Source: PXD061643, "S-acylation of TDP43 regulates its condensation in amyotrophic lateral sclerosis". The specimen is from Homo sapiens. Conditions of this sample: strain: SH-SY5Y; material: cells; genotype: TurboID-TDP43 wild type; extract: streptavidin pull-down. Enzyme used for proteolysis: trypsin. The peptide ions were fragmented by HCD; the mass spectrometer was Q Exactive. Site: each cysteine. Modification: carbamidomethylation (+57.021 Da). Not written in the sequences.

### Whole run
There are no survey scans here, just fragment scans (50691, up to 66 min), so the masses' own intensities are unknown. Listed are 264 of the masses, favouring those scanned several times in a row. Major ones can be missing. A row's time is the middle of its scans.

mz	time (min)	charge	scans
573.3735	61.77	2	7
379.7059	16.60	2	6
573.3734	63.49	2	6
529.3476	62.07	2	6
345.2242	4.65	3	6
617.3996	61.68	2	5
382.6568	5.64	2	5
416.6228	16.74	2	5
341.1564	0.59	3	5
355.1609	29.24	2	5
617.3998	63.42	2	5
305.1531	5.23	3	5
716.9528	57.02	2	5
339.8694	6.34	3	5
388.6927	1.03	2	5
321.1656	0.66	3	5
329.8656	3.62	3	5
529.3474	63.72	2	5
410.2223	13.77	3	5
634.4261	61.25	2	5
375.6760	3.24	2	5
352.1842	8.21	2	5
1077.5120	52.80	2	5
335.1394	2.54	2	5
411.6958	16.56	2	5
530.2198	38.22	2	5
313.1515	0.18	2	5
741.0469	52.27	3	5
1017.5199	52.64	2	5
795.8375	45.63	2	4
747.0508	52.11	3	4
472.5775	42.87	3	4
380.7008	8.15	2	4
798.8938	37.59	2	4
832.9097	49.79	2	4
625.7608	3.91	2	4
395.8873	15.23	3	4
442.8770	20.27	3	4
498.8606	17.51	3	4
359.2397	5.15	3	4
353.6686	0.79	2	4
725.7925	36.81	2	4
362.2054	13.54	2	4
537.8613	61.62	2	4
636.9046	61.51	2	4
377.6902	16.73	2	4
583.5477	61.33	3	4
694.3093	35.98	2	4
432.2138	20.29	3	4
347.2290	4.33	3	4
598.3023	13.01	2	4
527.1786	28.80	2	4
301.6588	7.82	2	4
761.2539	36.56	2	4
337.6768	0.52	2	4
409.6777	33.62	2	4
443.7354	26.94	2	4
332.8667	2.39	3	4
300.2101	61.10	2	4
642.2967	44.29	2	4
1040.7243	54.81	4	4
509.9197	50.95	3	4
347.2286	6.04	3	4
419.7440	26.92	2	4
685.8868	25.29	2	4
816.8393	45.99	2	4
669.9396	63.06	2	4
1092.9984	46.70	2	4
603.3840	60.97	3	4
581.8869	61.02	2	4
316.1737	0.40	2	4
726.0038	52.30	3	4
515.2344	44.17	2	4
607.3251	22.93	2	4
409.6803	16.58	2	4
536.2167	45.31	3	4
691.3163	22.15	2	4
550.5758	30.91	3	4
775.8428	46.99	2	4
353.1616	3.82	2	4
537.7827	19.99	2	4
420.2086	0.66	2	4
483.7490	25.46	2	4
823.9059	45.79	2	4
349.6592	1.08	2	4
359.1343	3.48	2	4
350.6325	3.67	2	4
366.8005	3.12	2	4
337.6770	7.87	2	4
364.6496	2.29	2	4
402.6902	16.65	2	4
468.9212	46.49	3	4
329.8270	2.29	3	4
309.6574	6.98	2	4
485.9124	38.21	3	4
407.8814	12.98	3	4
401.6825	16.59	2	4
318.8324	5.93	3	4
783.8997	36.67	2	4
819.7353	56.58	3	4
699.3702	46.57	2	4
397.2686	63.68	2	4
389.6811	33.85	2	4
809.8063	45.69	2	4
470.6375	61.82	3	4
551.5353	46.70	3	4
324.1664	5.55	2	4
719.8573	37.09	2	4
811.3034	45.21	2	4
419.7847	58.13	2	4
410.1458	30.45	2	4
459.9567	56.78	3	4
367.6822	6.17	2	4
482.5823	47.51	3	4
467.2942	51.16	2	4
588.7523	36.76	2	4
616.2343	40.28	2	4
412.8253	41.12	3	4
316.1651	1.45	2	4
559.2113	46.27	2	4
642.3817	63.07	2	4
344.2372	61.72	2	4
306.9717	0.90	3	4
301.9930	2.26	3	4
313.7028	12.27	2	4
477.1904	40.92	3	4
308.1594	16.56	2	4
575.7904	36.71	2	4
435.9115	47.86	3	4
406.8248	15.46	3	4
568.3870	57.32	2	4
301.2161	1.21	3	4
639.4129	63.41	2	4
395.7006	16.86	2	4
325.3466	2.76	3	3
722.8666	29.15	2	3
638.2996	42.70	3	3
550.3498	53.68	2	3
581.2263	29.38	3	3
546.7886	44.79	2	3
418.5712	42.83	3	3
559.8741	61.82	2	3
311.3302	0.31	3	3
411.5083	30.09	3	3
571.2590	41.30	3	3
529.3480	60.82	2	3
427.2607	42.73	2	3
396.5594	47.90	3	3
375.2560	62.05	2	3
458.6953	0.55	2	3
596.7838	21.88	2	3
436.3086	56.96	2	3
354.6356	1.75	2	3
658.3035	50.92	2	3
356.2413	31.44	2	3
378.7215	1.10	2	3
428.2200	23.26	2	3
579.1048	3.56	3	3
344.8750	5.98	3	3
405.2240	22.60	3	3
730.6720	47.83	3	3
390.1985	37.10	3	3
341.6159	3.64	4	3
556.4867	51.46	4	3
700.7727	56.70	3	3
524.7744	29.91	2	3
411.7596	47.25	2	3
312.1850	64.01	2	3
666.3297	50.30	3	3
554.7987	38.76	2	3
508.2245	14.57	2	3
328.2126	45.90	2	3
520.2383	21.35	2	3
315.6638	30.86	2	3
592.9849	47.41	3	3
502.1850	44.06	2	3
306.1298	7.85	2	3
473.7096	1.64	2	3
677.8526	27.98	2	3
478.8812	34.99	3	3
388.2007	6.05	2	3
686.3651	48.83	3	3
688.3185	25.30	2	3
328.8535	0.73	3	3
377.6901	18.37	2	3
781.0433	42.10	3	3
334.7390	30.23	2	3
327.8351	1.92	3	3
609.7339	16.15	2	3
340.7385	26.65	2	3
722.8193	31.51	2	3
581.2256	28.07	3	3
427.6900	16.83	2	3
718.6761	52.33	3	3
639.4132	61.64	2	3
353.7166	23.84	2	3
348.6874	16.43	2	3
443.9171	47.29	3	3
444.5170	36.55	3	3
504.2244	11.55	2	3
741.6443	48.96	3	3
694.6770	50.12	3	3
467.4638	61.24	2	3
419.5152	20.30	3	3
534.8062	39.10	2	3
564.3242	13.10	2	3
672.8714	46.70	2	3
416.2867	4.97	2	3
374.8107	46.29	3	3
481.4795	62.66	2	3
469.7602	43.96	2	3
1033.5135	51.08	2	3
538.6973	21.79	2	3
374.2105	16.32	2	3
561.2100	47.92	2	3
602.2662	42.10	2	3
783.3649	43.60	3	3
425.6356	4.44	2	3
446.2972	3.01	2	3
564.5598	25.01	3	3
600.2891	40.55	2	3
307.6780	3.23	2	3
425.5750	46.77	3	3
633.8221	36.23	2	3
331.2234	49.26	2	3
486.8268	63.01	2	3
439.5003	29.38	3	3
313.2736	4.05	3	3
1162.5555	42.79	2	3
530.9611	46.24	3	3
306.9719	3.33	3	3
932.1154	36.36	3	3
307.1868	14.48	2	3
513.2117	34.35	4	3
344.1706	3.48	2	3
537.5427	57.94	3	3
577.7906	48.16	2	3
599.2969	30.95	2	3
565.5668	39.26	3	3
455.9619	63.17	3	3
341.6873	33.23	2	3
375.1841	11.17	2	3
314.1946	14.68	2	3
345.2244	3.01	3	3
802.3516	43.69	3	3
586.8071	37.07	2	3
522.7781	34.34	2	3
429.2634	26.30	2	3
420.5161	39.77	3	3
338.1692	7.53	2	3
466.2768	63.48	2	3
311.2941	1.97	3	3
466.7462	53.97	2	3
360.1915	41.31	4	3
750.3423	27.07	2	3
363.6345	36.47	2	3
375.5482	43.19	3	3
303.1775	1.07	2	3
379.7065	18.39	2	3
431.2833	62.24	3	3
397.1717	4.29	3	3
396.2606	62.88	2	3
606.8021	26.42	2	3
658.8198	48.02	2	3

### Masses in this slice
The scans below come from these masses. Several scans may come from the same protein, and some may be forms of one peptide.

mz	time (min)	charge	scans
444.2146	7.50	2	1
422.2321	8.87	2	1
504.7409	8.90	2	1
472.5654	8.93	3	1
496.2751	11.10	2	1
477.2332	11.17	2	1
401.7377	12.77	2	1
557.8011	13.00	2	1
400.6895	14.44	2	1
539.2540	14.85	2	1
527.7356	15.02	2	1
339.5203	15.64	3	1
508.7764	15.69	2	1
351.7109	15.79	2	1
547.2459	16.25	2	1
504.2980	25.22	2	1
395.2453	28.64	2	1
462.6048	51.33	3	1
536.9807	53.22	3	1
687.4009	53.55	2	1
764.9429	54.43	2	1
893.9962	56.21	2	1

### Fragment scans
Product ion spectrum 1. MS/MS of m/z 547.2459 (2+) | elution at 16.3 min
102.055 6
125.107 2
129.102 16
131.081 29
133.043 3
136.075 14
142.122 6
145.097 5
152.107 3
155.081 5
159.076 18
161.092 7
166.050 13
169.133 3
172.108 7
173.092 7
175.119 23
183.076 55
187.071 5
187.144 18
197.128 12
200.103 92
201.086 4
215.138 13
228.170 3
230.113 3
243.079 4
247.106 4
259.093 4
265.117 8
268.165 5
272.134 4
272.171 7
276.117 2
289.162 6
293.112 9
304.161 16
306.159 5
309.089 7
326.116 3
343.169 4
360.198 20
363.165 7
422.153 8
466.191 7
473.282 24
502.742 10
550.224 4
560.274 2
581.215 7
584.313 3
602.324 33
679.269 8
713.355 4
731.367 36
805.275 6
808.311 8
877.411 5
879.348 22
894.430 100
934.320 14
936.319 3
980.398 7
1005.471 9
Top candidate: LTAEEMDER (prob. 99%)
Source protein: Ras GTPase-activating-like protein IQGAP1 (IQGAP1, P46940)
Labelled peaks:
175.119 → y1
879.348 → y7
187.144 → a2
304.161 → y2
215.138 → b2
197.128 → b2-H2O
808.311 → y6
679.269 → y5
980.398 → y8
102.055 → immonium E
268.165 → b3-H2O
550.224 → y4

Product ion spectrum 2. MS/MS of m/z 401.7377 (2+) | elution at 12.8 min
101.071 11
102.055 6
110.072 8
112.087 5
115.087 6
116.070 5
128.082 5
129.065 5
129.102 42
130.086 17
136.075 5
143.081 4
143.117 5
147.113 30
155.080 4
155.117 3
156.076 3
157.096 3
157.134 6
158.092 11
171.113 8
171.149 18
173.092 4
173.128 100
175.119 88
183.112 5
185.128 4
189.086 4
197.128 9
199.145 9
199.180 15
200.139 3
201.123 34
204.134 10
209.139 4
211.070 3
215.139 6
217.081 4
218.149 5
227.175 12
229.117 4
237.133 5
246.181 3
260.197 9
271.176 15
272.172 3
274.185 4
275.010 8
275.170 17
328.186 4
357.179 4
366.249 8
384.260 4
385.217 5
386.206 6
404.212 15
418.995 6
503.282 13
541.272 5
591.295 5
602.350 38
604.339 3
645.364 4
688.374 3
Top candidate: TVVVEAGK (prob. 99%)
Source protein: TOX high mobility group box family member 4 (TOX4, O94842)
Labelled peaks:
173.128 → a2
129.102 → y1-H2O
602.350 → y6
201.123 → b2
147.113 → y1
130.086 → y1-NH3
275.170 → y3
404.212 → y4
503.282 → y5
204.134 → y2
102.055 → immonium E
386.206 → y4-H2O
183.112 → b2-H2O
328.186 → int VVE
357.179 → int VEAG

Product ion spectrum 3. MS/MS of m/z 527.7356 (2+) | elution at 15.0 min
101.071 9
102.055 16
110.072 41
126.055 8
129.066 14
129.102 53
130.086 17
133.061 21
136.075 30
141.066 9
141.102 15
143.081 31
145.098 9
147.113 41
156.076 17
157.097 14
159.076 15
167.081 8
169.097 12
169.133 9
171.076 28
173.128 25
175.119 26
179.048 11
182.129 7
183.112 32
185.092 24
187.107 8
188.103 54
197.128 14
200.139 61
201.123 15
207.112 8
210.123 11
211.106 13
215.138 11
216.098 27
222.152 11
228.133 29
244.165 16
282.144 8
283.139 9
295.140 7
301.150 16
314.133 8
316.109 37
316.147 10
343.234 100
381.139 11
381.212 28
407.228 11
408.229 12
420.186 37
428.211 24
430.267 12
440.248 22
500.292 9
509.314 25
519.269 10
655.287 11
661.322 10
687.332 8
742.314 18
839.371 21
Top candidate: NTPSEPIHC (prob. 98%)
Source protein: SUMO-activating enzyme subunit 2 (UBA2, Q9UBT2)
Labelled peaks:
188.103 → a2
110.072 → immonium H
420.186 → y7++
316.109 → y2
216.098 → b2
839.371 → y7
742.314 → y6
102.055 → immonium E
655.287 → y5
179.048 → y1
314.133 → int PSE
295.140 → b3-H2O

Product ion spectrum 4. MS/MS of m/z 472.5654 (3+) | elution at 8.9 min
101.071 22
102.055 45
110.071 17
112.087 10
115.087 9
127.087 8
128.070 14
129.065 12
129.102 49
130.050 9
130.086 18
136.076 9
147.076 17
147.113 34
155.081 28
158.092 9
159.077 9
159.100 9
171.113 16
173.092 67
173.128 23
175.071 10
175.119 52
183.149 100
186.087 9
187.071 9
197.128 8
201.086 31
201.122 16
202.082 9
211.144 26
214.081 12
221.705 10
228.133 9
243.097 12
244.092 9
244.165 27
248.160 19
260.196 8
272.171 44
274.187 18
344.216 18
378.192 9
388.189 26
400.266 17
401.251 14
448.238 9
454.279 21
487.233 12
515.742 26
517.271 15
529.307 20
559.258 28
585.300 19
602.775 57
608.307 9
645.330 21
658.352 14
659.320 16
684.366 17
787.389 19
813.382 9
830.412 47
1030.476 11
Top candidate: AEGSSNSVVHAETK (prob. 90%)
Source protein: Cyclin-dependent kinase 12 (CDK12, Q9NYV4)
Labelled peaks:
173.092 → a2
129.102 → y1-H2O
102.055 → immonium E
147.113 → y1
201.086 → b2
585.300 → y5
248.160 → y2
130.086 → y1-NH3
110.071 → immonium H
684.366 → y6
448.238 → y4
608.307 → y12++
813.382 → b9-H2O
Likely also present: PLSSGGEEEEKPR, 3+, precursor 472.23. Ions: y1 175.119, b2 211.144, y2 272.171, y3 400.266, y4 529.307, y5 658.352, y6 787.389, y9 1030.476

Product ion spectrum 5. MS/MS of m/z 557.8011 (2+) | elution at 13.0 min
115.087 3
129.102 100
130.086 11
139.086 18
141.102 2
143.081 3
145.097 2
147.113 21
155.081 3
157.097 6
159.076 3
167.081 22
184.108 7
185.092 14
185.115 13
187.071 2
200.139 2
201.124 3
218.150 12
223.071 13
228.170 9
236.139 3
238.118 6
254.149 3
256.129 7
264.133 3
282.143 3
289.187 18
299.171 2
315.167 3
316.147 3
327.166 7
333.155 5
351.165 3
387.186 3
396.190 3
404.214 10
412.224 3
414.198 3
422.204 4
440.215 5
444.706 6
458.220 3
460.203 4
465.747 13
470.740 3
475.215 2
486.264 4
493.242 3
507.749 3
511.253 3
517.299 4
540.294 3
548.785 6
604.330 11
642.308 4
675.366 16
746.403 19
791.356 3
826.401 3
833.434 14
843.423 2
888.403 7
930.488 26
Top candidate: VGPKQAEDAAK isolated at M+1 (prob. 99%)
Source protein: SUMO-activating enzyme subunit 2 (UBA2, Q9UBT2)
Labelled peaks:
129.102 → a2
147.113 → y1
289.187 → y3
139.086 → b2-H2O
218.150 → y2
130.086 → y1-NH3
404.214 → y4
157.097 → b2
548.785 → precursor-NH3++
440.215 → b9-NH3++
470.740 → y9-NH3++
236.139 → b3-H2O
115.087 → int AA-CO
159.076 → int DA-CO
387.186 → y4-NH3
254.149 → b3
155.081 → int GP
143.081 → int AA
201.124 → y2-NH3
843.423 → y8-NH3
187.071 → int DA
200.139 → y2-H2O

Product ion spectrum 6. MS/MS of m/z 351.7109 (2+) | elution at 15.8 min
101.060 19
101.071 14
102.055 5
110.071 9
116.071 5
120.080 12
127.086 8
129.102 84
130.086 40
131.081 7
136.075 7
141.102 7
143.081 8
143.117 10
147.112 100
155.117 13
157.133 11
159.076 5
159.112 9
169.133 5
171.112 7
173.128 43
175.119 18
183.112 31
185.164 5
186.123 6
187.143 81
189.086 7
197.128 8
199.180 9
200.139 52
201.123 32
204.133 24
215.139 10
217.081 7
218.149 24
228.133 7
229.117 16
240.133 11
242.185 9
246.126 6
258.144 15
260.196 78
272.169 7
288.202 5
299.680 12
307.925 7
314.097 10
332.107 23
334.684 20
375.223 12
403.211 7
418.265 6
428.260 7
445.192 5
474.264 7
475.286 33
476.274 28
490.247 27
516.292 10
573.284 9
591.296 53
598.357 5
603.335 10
Top candidate: NLGSIAK (prob. 95%)
Source protein: Ras GTPase-activating-like protein IQGAP1 (IQGAP1, P46940)
Labelled peaks:
147.112 → y1
129.102 → y1-H2O
200.139 → a2
130.086 → y1-NH3
475.286 → y5
201.123 → y2-NH3
218.149 → y2
258.144 → int LGS
240.133 → int LGS-H2O
228.133 → b2
418.265 → y4

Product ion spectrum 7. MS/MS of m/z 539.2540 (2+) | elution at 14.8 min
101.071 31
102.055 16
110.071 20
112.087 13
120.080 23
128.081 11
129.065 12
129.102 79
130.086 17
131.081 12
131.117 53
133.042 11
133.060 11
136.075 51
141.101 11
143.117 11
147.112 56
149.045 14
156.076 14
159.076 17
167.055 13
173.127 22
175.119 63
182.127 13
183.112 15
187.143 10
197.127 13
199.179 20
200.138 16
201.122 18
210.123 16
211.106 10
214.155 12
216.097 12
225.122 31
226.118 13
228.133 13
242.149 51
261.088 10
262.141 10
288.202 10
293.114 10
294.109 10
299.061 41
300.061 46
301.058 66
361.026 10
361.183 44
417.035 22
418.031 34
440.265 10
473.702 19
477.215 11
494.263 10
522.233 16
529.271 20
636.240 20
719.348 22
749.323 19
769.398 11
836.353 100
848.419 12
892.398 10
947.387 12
Top candidate: LQSICDGER (prob. 99%)
Source protein: Glycolipid transfer protein (GLTP, Q9NZD2)
Labelled peaks:
836.353 → y7
175.119 → y1
242.149 → b2
361.183 → y3
225.122 → b2-NH3
101.071 → immonium Q
636.240 → y5
749.323 → y6
473.702 → y8-H2O++
102.055 → immonium E
112.087 → immonium R-NH3
947.387 → y8-NH3
214.155 → a2
133.042 → immonium C(cam)

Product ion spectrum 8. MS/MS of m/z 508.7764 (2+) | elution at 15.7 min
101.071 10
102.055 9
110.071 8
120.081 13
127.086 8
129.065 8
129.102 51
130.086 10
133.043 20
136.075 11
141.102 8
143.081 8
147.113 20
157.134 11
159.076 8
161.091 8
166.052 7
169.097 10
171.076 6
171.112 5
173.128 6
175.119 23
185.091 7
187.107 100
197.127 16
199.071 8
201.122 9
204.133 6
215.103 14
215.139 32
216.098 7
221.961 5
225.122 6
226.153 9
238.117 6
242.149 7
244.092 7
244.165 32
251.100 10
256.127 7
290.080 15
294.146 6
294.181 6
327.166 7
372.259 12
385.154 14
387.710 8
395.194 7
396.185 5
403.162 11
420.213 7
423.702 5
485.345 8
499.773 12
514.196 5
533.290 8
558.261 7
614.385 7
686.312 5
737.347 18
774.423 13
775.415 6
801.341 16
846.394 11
Top candidate: ELCELKPK (prob. 99%)
Source protein: Cysteine and histidine-rich domain-containing protein 1 (CHORDC1, Q9UHD1)
Labelled peaks:
129.102 → y1-H2O
215.139 → a2
244.165 → y2
147.113 → y1
133.043 → immonium C(cam)
385.154 → b3-H2O
774.423 → y6
499.773 → precursor-H2O++
372.259 → y3
403.162 → b3
130.086 → y1-NH3
102.055 → a1
226.153 → y2-H2O
387.710 → y6++
485.345 → y4
614.385 → y5
225.122 → b2-H2O
514.196 → b4-H2O
Likely also present: DVDGAYM(ox)TK, 2+, precursor 508.22. Ions: b2 215.103, y3 395.194, y4 558.261, y6 686.312, y7 801.341

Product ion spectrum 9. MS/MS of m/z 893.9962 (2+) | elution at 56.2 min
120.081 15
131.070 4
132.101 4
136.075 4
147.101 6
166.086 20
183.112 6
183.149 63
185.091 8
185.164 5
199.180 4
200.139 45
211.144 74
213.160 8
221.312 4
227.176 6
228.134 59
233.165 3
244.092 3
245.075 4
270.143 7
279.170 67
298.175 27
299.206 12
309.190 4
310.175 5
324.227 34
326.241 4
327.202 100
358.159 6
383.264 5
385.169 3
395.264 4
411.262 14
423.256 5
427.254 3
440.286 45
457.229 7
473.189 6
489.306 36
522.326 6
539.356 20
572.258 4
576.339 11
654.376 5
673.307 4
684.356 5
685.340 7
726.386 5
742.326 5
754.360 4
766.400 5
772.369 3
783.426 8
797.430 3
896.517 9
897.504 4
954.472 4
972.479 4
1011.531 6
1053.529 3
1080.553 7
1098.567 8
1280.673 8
Top candidate: NLVLVDELDSLSPILF (prob. 99%)
Source protein: Splicing factor 3B subunit 3 (SF3B3, Q15393)
Labelled peaks:
327.202 → b3
211.144 → int PI
279.170 → y2
183.149 → int PI-CO
228.134 → b2
440.286 → b4
200.139 → a2
489.306 → y4
324.227 → int PIL
298.175 → int LSP
166.086 → y1
539.356 → b5
120.081 → immonium F
411.262 → int LSPI
299.206 → a3
576.339 → y5
1280.673 → b12-H2O
1098.567 → b10
185.091 → int SP
783.426 → b7
213.160 → int LV
457.229 → int LVDE
1080.553 → b10-H2O
1011.531 → b9
227.176 → int IL
522.326 → b5-NH3
473.189 → int DELD
358.159 → int DEL
310.175 → b3-NH3
766.400 → b7-NH3
654.376 → b6
185.164 → int LV-CO
423.256 → b4-NH3
199.180 → int IL-CO
245.075 → int DE
326.241 → int LVL
309.190 → b3-H2O
427.254 → int VLVD

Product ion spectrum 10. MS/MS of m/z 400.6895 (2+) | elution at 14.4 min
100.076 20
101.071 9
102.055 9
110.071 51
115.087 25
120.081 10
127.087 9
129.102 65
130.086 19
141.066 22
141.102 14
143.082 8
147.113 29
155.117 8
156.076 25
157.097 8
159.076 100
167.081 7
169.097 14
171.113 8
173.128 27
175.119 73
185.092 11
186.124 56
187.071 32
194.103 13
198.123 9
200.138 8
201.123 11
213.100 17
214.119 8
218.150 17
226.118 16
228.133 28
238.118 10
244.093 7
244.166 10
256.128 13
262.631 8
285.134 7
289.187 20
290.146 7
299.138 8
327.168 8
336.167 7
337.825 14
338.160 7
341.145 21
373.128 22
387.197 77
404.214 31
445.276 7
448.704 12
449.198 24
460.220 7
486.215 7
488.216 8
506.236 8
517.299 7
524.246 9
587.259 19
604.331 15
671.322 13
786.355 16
Top candidate: NVTLCGH (prob. 80%) or another sequence or form (prob. 20%)
Source protein: 116 kDa U5 small nuclear ribonucleoprotein component (EFTUD2, Q15029), if the peptide is right
Labelled peaks:
186.124 → a2
110.071 → immonium H
156.076 → y1
373.128 → y3
587.259 → y5
213.100 → y2
214.119 → b2
486.215 → y4

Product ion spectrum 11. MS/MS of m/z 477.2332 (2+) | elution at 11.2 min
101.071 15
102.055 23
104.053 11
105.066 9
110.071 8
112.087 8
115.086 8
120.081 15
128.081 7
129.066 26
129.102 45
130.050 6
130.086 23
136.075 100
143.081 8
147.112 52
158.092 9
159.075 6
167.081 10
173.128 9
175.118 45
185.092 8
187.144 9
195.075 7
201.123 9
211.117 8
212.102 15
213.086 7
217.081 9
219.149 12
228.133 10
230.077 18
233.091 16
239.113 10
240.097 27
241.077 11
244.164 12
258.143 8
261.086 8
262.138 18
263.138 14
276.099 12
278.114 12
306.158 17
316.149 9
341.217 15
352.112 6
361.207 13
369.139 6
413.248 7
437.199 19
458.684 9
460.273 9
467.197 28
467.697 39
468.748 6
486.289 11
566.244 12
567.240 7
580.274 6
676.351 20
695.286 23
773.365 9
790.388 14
Top candidate: YNSEVVDK (prob. 99%)
Source protein: Nardilysin (NRDC, O43847)
Labelled peaks:
136.075 → immonium Y
147.112 → y1
129.102 → y1-H2O
102.055 → immonium E
130.086 → y1-NH3
676.351 → y6
262.138 → y2
790.388 → y7
361.207 → y3
278.114 → b2
460.273 → y4
316.149 → int SEV
773.365 → y7-NH3
261.086 → b2-NH3

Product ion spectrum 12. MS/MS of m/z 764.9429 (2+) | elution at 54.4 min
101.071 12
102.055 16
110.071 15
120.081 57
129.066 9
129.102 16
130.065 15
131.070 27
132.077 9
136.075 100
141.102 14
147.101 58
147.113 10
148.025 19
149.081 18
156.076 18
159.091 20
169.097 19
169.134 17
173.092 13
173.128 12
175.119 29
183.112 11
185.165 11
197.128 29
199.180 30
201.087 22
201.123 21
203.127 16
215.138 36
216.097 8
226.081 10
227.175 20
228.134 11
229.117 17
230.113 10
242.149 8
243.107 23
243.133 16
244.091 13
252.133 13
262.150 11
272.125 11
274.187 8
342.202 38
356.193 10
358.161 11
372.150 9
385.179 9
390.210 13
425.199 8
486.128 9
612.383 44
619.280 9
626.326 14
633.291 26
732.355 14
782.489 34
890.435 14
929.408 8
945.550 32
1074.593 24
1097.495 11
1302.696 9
Top candidate: LLDLEYGLPIQVR (prob. 99%)
Source protein: Pre-mRNA-splicing factor RBM22 (RBM22, Q9NW64)
Labelled peaks:
136.075 → immonium Y
612.383 → y5
342.202 → b3
782.489 → y7
945.550 → y8
199.180 → a2
175.119 → y1
1074.593 → y9
227.175 → b2
102.055 → immonium E
101.071 → immonium Q
358.161 → int DLE
1302.696 → y11
274.187 → y2

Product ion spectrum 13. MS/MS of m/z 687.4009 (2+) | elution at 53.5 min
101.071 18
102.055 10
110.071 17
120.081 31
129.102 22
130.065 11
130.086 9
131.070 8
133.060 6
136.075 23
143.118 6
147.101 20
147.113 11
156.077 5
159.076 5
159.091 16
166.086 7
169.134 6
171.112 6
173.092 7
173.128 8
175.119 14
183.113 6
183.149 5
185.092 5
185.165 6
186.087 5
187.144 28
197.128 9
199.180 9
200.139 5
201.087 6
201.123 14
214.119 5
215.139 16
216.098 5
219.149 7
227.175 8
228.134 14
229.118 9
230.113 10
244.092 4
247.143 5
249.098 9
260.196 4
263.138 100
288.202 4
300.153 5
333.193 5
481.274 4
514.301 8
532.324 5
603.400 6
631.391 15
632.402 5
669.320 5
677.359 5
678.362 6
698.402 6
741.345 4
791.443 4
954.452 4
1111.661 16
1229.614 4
Top candidate: VPLALHPVVGQPF (prob. 55%) or another sequence or form (prob. 45%)
Source protein: Cyclin-dependent kinase 12 (CDK12, Q9NYV4), if the peptide is right
Labelled peaks:
263.138 → y2
120.081 → immonium F
101.071 → immonium Q
110.071 → immonium H
1111.661 → b11
631.391 → b6
197.128 → b2
166.086 → y1
169.134 → a2
603.400 → a6
532.324 → int PLALH
481.274 → int PVVGQ

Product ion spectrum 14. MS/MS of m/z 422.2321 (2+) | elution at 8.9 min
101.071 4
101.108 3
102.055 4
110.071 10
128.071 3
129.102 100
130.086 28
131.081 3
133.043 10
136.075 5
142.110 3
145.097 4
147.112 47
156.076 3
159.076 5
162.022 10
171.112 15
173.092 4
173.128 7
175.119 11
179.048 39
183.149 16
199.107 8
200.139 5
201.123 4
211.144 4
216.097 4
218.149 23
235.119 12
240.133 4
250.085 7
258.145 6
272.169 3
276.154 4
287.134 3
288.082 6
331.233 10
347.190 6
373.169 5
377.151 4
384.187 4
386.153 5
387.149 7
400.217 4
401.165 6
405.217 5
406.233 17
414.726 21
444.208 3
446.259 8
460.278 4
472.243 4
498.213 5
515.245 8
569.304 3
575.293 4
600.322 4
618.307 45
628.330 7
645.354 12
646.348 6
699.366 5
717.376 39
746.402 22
Top candidate: PTGQLAEK (prob. 99%)
Source protein: Zinc finger CCCH domain-containing protein 4 (ZC3H4, Q9UPT8)
Labelled peaks:
129.102 → y1-H2O
147.112 → y1
130.086 → y1-NH3
746.402 → y7
171.112 → a2
645.354 → y6
199.107 → b2
628.330 → y6-NH3
347.190 → y3
258.145 → y2-H2O
102.055 → immonium E
400.217 → int TGQL
460.278 → y4
101.071 → immonium Q
276.154 → y2
384.187 → b4
101.108 → immonium K
287.134 → int TGQ

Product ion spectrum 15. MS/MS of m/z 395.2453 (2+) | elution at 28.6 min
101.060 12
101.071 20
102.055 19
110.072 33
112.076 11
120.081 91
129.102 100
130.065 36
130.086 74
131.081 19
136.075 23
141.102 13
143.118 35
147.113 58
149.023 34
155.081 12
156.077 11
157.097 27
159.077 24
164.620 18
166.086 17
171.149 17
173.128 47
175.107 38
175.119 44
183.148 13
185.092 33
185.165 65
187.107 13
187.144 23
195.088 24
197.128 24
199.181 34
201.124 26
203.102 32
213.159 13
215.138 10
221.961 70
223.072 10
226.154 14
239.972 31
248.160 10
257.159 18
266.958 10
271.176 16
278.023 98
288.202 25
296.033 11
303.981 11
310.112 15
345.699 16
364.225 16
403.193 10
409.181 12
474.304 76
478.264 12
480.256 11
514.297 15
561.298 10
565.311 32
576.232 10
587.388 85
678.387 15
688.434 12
Top candidate: TTLSVLR (prob. 98%)
Source protein: Leucine--tRNA ligase, cytoplasmic (LARS1, Q9P2J5)
Labelled peaks:
587.388 → y5
474.304 → y4
175.119 → y1
175.107 → a2
185.092 → b2-H2O
203.102 → b2
288.202 → y2
271.176 → y2-NH3
688.434 → y6

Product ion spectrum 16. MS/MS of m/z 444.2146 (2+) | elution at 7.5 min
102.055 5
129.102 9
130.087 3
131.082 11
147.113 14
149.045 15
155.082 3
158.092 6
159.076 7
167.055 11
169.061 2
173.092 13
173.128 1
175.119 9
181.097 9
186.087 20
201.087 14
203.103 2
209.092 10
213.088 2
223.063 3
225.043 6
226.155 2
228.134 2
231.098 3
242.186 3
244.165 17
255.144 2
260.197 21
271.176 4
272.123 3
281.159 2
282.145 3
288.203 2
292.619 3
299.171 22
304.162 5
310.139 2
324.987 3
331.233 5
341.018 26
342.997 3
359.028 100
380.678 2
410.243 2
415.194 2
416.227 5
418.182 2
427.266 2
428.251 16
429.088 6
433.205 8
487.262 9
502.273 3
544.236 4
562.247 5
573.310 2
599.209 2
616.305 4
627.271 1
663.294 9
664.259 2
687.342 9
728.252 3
Top candidate: AEAEAGSPR (prob. 85%) or another sequence or form (prob. 15%)
Source protein: Epiplakin (EPPK1, P58107)
Labelled peaks:
201.087 → b2
173.092 → a2
687.342 → y7
175.119 → y1
487.262 → y5
158.092 → y1-NH3
416.227 → y4
102.055 → immonium E
616.305 → y6
272.123 → b3
255.144 → y2-NH3

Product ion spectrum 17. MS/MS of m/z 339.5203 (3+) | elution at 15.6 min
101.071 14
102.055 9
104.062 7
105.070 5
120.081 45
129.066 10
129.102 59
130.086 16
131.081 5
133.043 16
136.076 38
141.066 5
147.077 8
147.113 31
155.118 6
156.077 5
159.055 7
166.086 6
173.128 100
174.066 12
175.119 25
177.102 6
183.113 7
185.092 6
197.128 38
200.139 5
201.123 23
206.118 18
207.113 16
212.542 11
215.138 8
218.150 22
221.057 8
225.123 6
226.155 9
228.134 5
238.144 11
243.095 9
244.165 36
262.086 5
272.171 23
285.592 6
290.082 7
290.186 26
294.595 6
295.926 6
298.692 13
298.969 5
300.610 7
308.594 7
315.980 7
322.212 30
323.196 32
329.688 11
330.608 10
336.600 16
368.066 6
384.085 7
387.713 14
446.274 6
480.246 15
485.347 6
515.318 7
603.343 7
Same neutral mass as scan 8, in a different charge state and at about the same time. Shared peaks include scan 8's y1, y2, y4 and y6++.
Top candidate: ELCELKPK (prob. 90%)
Source protein: Cysteine and histidine-rich domain-containing protein 1 (CHORDC1, Q9UHD1)
Labelled peaks:
129.102 → y1-H2O
244.165 → y2
147.113 → y1
130.086 → y1-NH3
133.043 → immonium C(cam)
387.713 → y6++
298.692 → y5-H2O++
226.155 → y2-H2O
102.055 → a1
215.138 → a2
225.123 → b2-H2O
485.347 → y4

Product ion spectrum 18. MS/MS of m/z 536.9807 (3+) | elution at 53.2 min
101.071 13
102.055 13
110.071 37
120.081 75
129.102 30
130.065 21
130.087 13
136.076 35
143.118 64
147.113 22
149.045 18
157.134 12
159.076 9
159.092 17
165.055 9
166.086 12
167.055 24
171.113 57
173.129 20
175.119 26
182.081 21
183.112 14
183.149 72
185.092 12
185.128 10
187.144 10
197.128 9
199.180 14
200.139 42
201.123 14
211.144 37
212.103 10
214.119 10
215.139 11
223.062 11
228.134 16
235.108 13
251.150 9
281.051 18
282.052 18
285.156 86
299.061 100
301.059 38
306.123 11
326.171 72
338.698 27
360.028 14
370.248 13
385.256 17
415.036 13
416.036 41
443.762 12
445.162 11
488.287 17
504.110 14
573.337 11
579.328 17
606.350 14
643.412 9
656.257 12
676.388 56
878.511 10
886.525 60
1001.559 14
Top candidate: AVNIPLDPLPGHPLR (prob. 99%)
Source protein: Zinc finger CCCH domain-containing protein 4 (ZC3H4, Q9UPT8)
Labelled peaks:
285.156 → b3
326.171 → int PLD
143.118 → a2
886.525 → y8
171.113 → b2
676.388 → y6
110.071 → immonium H
338.698 → y6++
175.119 → y1
385.256 → y3
1001.559 → y9
606.350 → y11++
443.762 → y8++

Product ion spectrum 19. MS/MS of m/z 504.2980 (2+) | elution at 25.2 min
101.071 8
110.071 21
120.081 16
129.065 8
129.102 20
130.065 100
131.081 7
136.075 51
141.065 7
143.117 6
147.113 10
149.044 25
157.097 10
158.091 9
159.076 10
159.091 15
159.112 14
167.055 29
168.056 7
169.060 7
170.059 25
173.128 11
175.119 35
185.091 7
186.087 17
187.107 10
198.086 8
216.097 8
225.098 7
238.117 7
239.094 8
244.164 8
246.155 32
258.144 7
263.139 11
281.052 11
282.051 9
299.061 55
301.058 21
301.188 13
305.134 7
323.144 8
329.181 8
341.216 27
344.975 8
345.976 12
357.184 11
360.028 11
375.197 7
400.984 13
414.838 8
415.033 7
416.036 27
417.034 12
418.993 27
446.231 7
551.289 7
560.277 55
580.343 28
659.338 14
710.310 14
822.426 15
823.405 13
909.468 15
Top candidate: ASGLVPAAPPK (prob. 90%)
Source protein: Microtubule-associated protein 4 (MAP4, P27816)
Labelled peaks:
580.343 → y6
341.216 → y3
129.102 → y1-H2O
301.188 → a4
159.076 → b2
147.113 → y1
198.086 → b3-H2O
216.097 → b3
244.164 → y2
329.181 → b4
131.081 → a2
141.065 → b2-H2O

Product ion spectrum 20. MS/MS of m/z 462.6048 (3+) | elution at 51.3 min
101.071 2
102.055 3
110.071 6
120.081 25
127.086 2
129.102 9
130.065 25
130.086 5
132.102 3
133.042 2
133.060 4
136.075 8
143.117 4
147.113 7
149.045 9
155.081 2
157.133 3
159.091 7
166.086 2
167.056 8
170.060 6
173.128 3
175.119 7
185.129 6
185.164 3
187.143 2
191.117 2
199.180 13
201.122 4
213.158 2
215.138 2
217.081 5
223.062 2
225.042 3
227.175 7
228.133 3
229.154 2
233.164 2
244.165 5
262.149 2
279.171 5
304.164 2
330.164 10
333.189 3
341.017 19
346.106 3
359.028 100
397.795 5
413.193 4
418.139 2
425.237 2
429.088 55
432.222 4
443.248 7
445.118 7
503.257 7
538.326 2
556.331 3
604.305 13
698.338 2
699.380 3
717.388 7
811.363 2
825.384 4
Top candidate: IISELILTAQER (prob. 99%)
Source protein: Far upstream element-binding protein 3 (FUBP3, Q96I24)
Labelled peaks:
604.305 → y5
199.180 → a2
443.248 → b4
175.119 → y1
503.257 → y4
227.175 → b2
717.388 → y6
432.222 → y3
699.380 → y6-H2O
102.055 → immonium E
556.331 → b5
425.237 → b4-H2O
538.326 → b5-H2O
101.071 → immonium Q
304.164 → y2

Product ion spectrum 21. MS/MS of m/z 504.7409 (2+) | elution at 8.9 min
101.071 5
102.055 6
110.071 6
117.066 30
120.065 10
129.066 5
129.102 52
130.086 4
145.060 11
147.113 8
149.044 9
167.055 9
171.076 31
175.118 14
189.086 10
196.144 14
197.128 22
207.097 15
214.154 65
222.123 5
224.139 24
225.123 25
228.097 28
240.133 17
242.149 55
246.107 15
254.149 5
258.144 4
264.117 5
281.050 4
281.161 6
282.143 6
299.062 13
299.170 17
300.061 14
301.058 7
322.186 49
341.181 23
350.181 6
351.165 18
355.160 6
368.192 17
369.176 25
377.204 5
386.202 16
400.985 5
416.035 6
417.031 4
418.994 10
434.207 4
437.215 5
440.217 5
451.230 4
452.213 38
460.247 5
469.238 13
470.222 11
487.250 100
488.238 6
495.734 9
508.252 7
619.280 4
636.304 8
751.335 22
Top candidate: EKDQADFR (prob. 99%)
Source protein: Far upstream element-binding protein 3 (FUBP3, Q96I24)
Labelled peaks:
322.186 → y2
751.335 → y6
240.133 → b2-H2O
175.118 → y1
495.734 → precursor-H2O++
636.304 → y5
508.252 → y4
102.055 → a1
355.160 → b3-H2O
440.217 → y7++
101.071 → immonium Q
437.215 → y3
619.280 → y5-NH3
258.144 → b2

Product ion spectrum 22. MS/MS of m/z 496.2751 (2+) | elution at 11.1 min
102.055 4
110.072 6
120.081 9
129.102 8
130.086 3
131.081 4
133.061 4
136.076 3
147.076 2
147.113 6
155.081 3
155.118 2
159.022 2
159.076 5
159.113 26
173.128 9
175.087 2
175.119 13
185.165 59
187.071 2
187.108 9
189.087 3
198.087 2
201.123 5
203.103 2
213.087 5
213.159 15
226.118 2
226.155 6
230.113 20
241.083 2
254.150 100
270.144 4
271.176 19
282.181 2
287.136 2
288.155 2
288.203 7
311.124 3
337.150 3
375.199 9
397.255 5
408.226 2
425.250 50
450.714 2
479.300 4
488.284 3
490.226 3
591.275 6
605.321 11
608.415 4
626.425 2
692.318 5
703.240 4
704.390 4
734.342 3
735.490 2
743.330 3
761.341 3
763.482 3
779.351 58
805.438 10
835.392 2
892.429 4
Top candidate: SVTVGTQATK (prob. 55%) or another sequence or form (prob. 45%)
Source protein: Nardilysin (NRDC, O43847), if the peptide is right
Labelled peaks:
159.113 → a2
605.321 → y6
805.438 → y8
187.108 → b2
129.102 → y1-H2O
147.113 → y1
270.144 → b3-H2O
704.390 → y7
130.086 → y1-NH3
288.155 → b3

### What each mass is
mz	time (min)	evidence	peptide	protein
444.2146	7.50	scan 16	AEAEAGSPR	EPPK1
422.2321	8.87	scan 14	PTGQLAEK	ZC3H4
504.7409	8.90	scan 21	EKDQADFR	FUBP3
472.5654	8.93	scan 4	AEGSSNSVVHAETK	CDK12
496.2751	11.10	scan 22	SVTVGTQATK (uncertain)	NRDC, if the peptide is right
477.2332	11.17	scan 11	YNSEVVDK	NRDC
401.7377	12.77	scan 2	TVVVEAGK	TOX4
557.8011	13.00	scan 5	VGPKQAEDAAK isolated at M+1	UBA2
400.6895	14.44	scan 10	NVTLCGH (uncertain)	EFTUD2, if the peptide is right
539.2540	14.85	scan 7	LQSICDGER	GLTP
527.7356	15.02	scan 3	NTPSEPIHC	UBA2
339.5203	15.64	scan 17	ELCELKPK	CHORDC1
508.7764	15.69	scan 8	ELCELKPK	CHORDC1
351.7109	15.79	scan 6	NLGSIAK	IQGAP1
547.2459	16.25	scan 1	LTAEEMDER	IQGAP1
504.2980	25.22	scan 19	ASGLVPAAPPK	MAP4
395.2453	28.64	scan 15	TTLSVLR	LARS1
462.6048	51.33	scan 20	IISELILTAQER	FUBP3
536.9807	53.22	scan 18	AVNIPLDPLPGHPLR	ZC3H4
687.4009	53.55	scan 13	VPLALHPVVGQPF (uncertain)	CDK12, if the peptide is right
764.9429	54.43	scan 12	LLDLEYGLPIQVR	RBM22
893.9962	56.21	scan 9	NLVLVDELDSLSPILF	SF3B3

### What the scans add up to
- Scans 1 and 6: 2 peptides of Ras GTPase-activating-like protein IQGAP1 (IQGAP1, P46940). These scans cover residues 26-34 and 1224-1230 of its 1657 residues.
- Scans 3 and 5: 2 peptides of SUMO-activating enzyme subunit 2 (UBA2, Q9UBT2). These scans cover residues 177-185 and 554-564 of its 640 residues.
- Scans 14 and 18: 2 peptides of Zinc finger CCCH domain-containing protein 4 (ZC3H4, Q9UPT8). These scans cover residues 590-597 and 936-950 of its 1303 residues.
- Scans 20 and 21: 2 peptides of Far upstream element-binding protein 3 (FUBP3, Q96I24). These scans cover residues 234-241 and 316-327 of its 572 residues.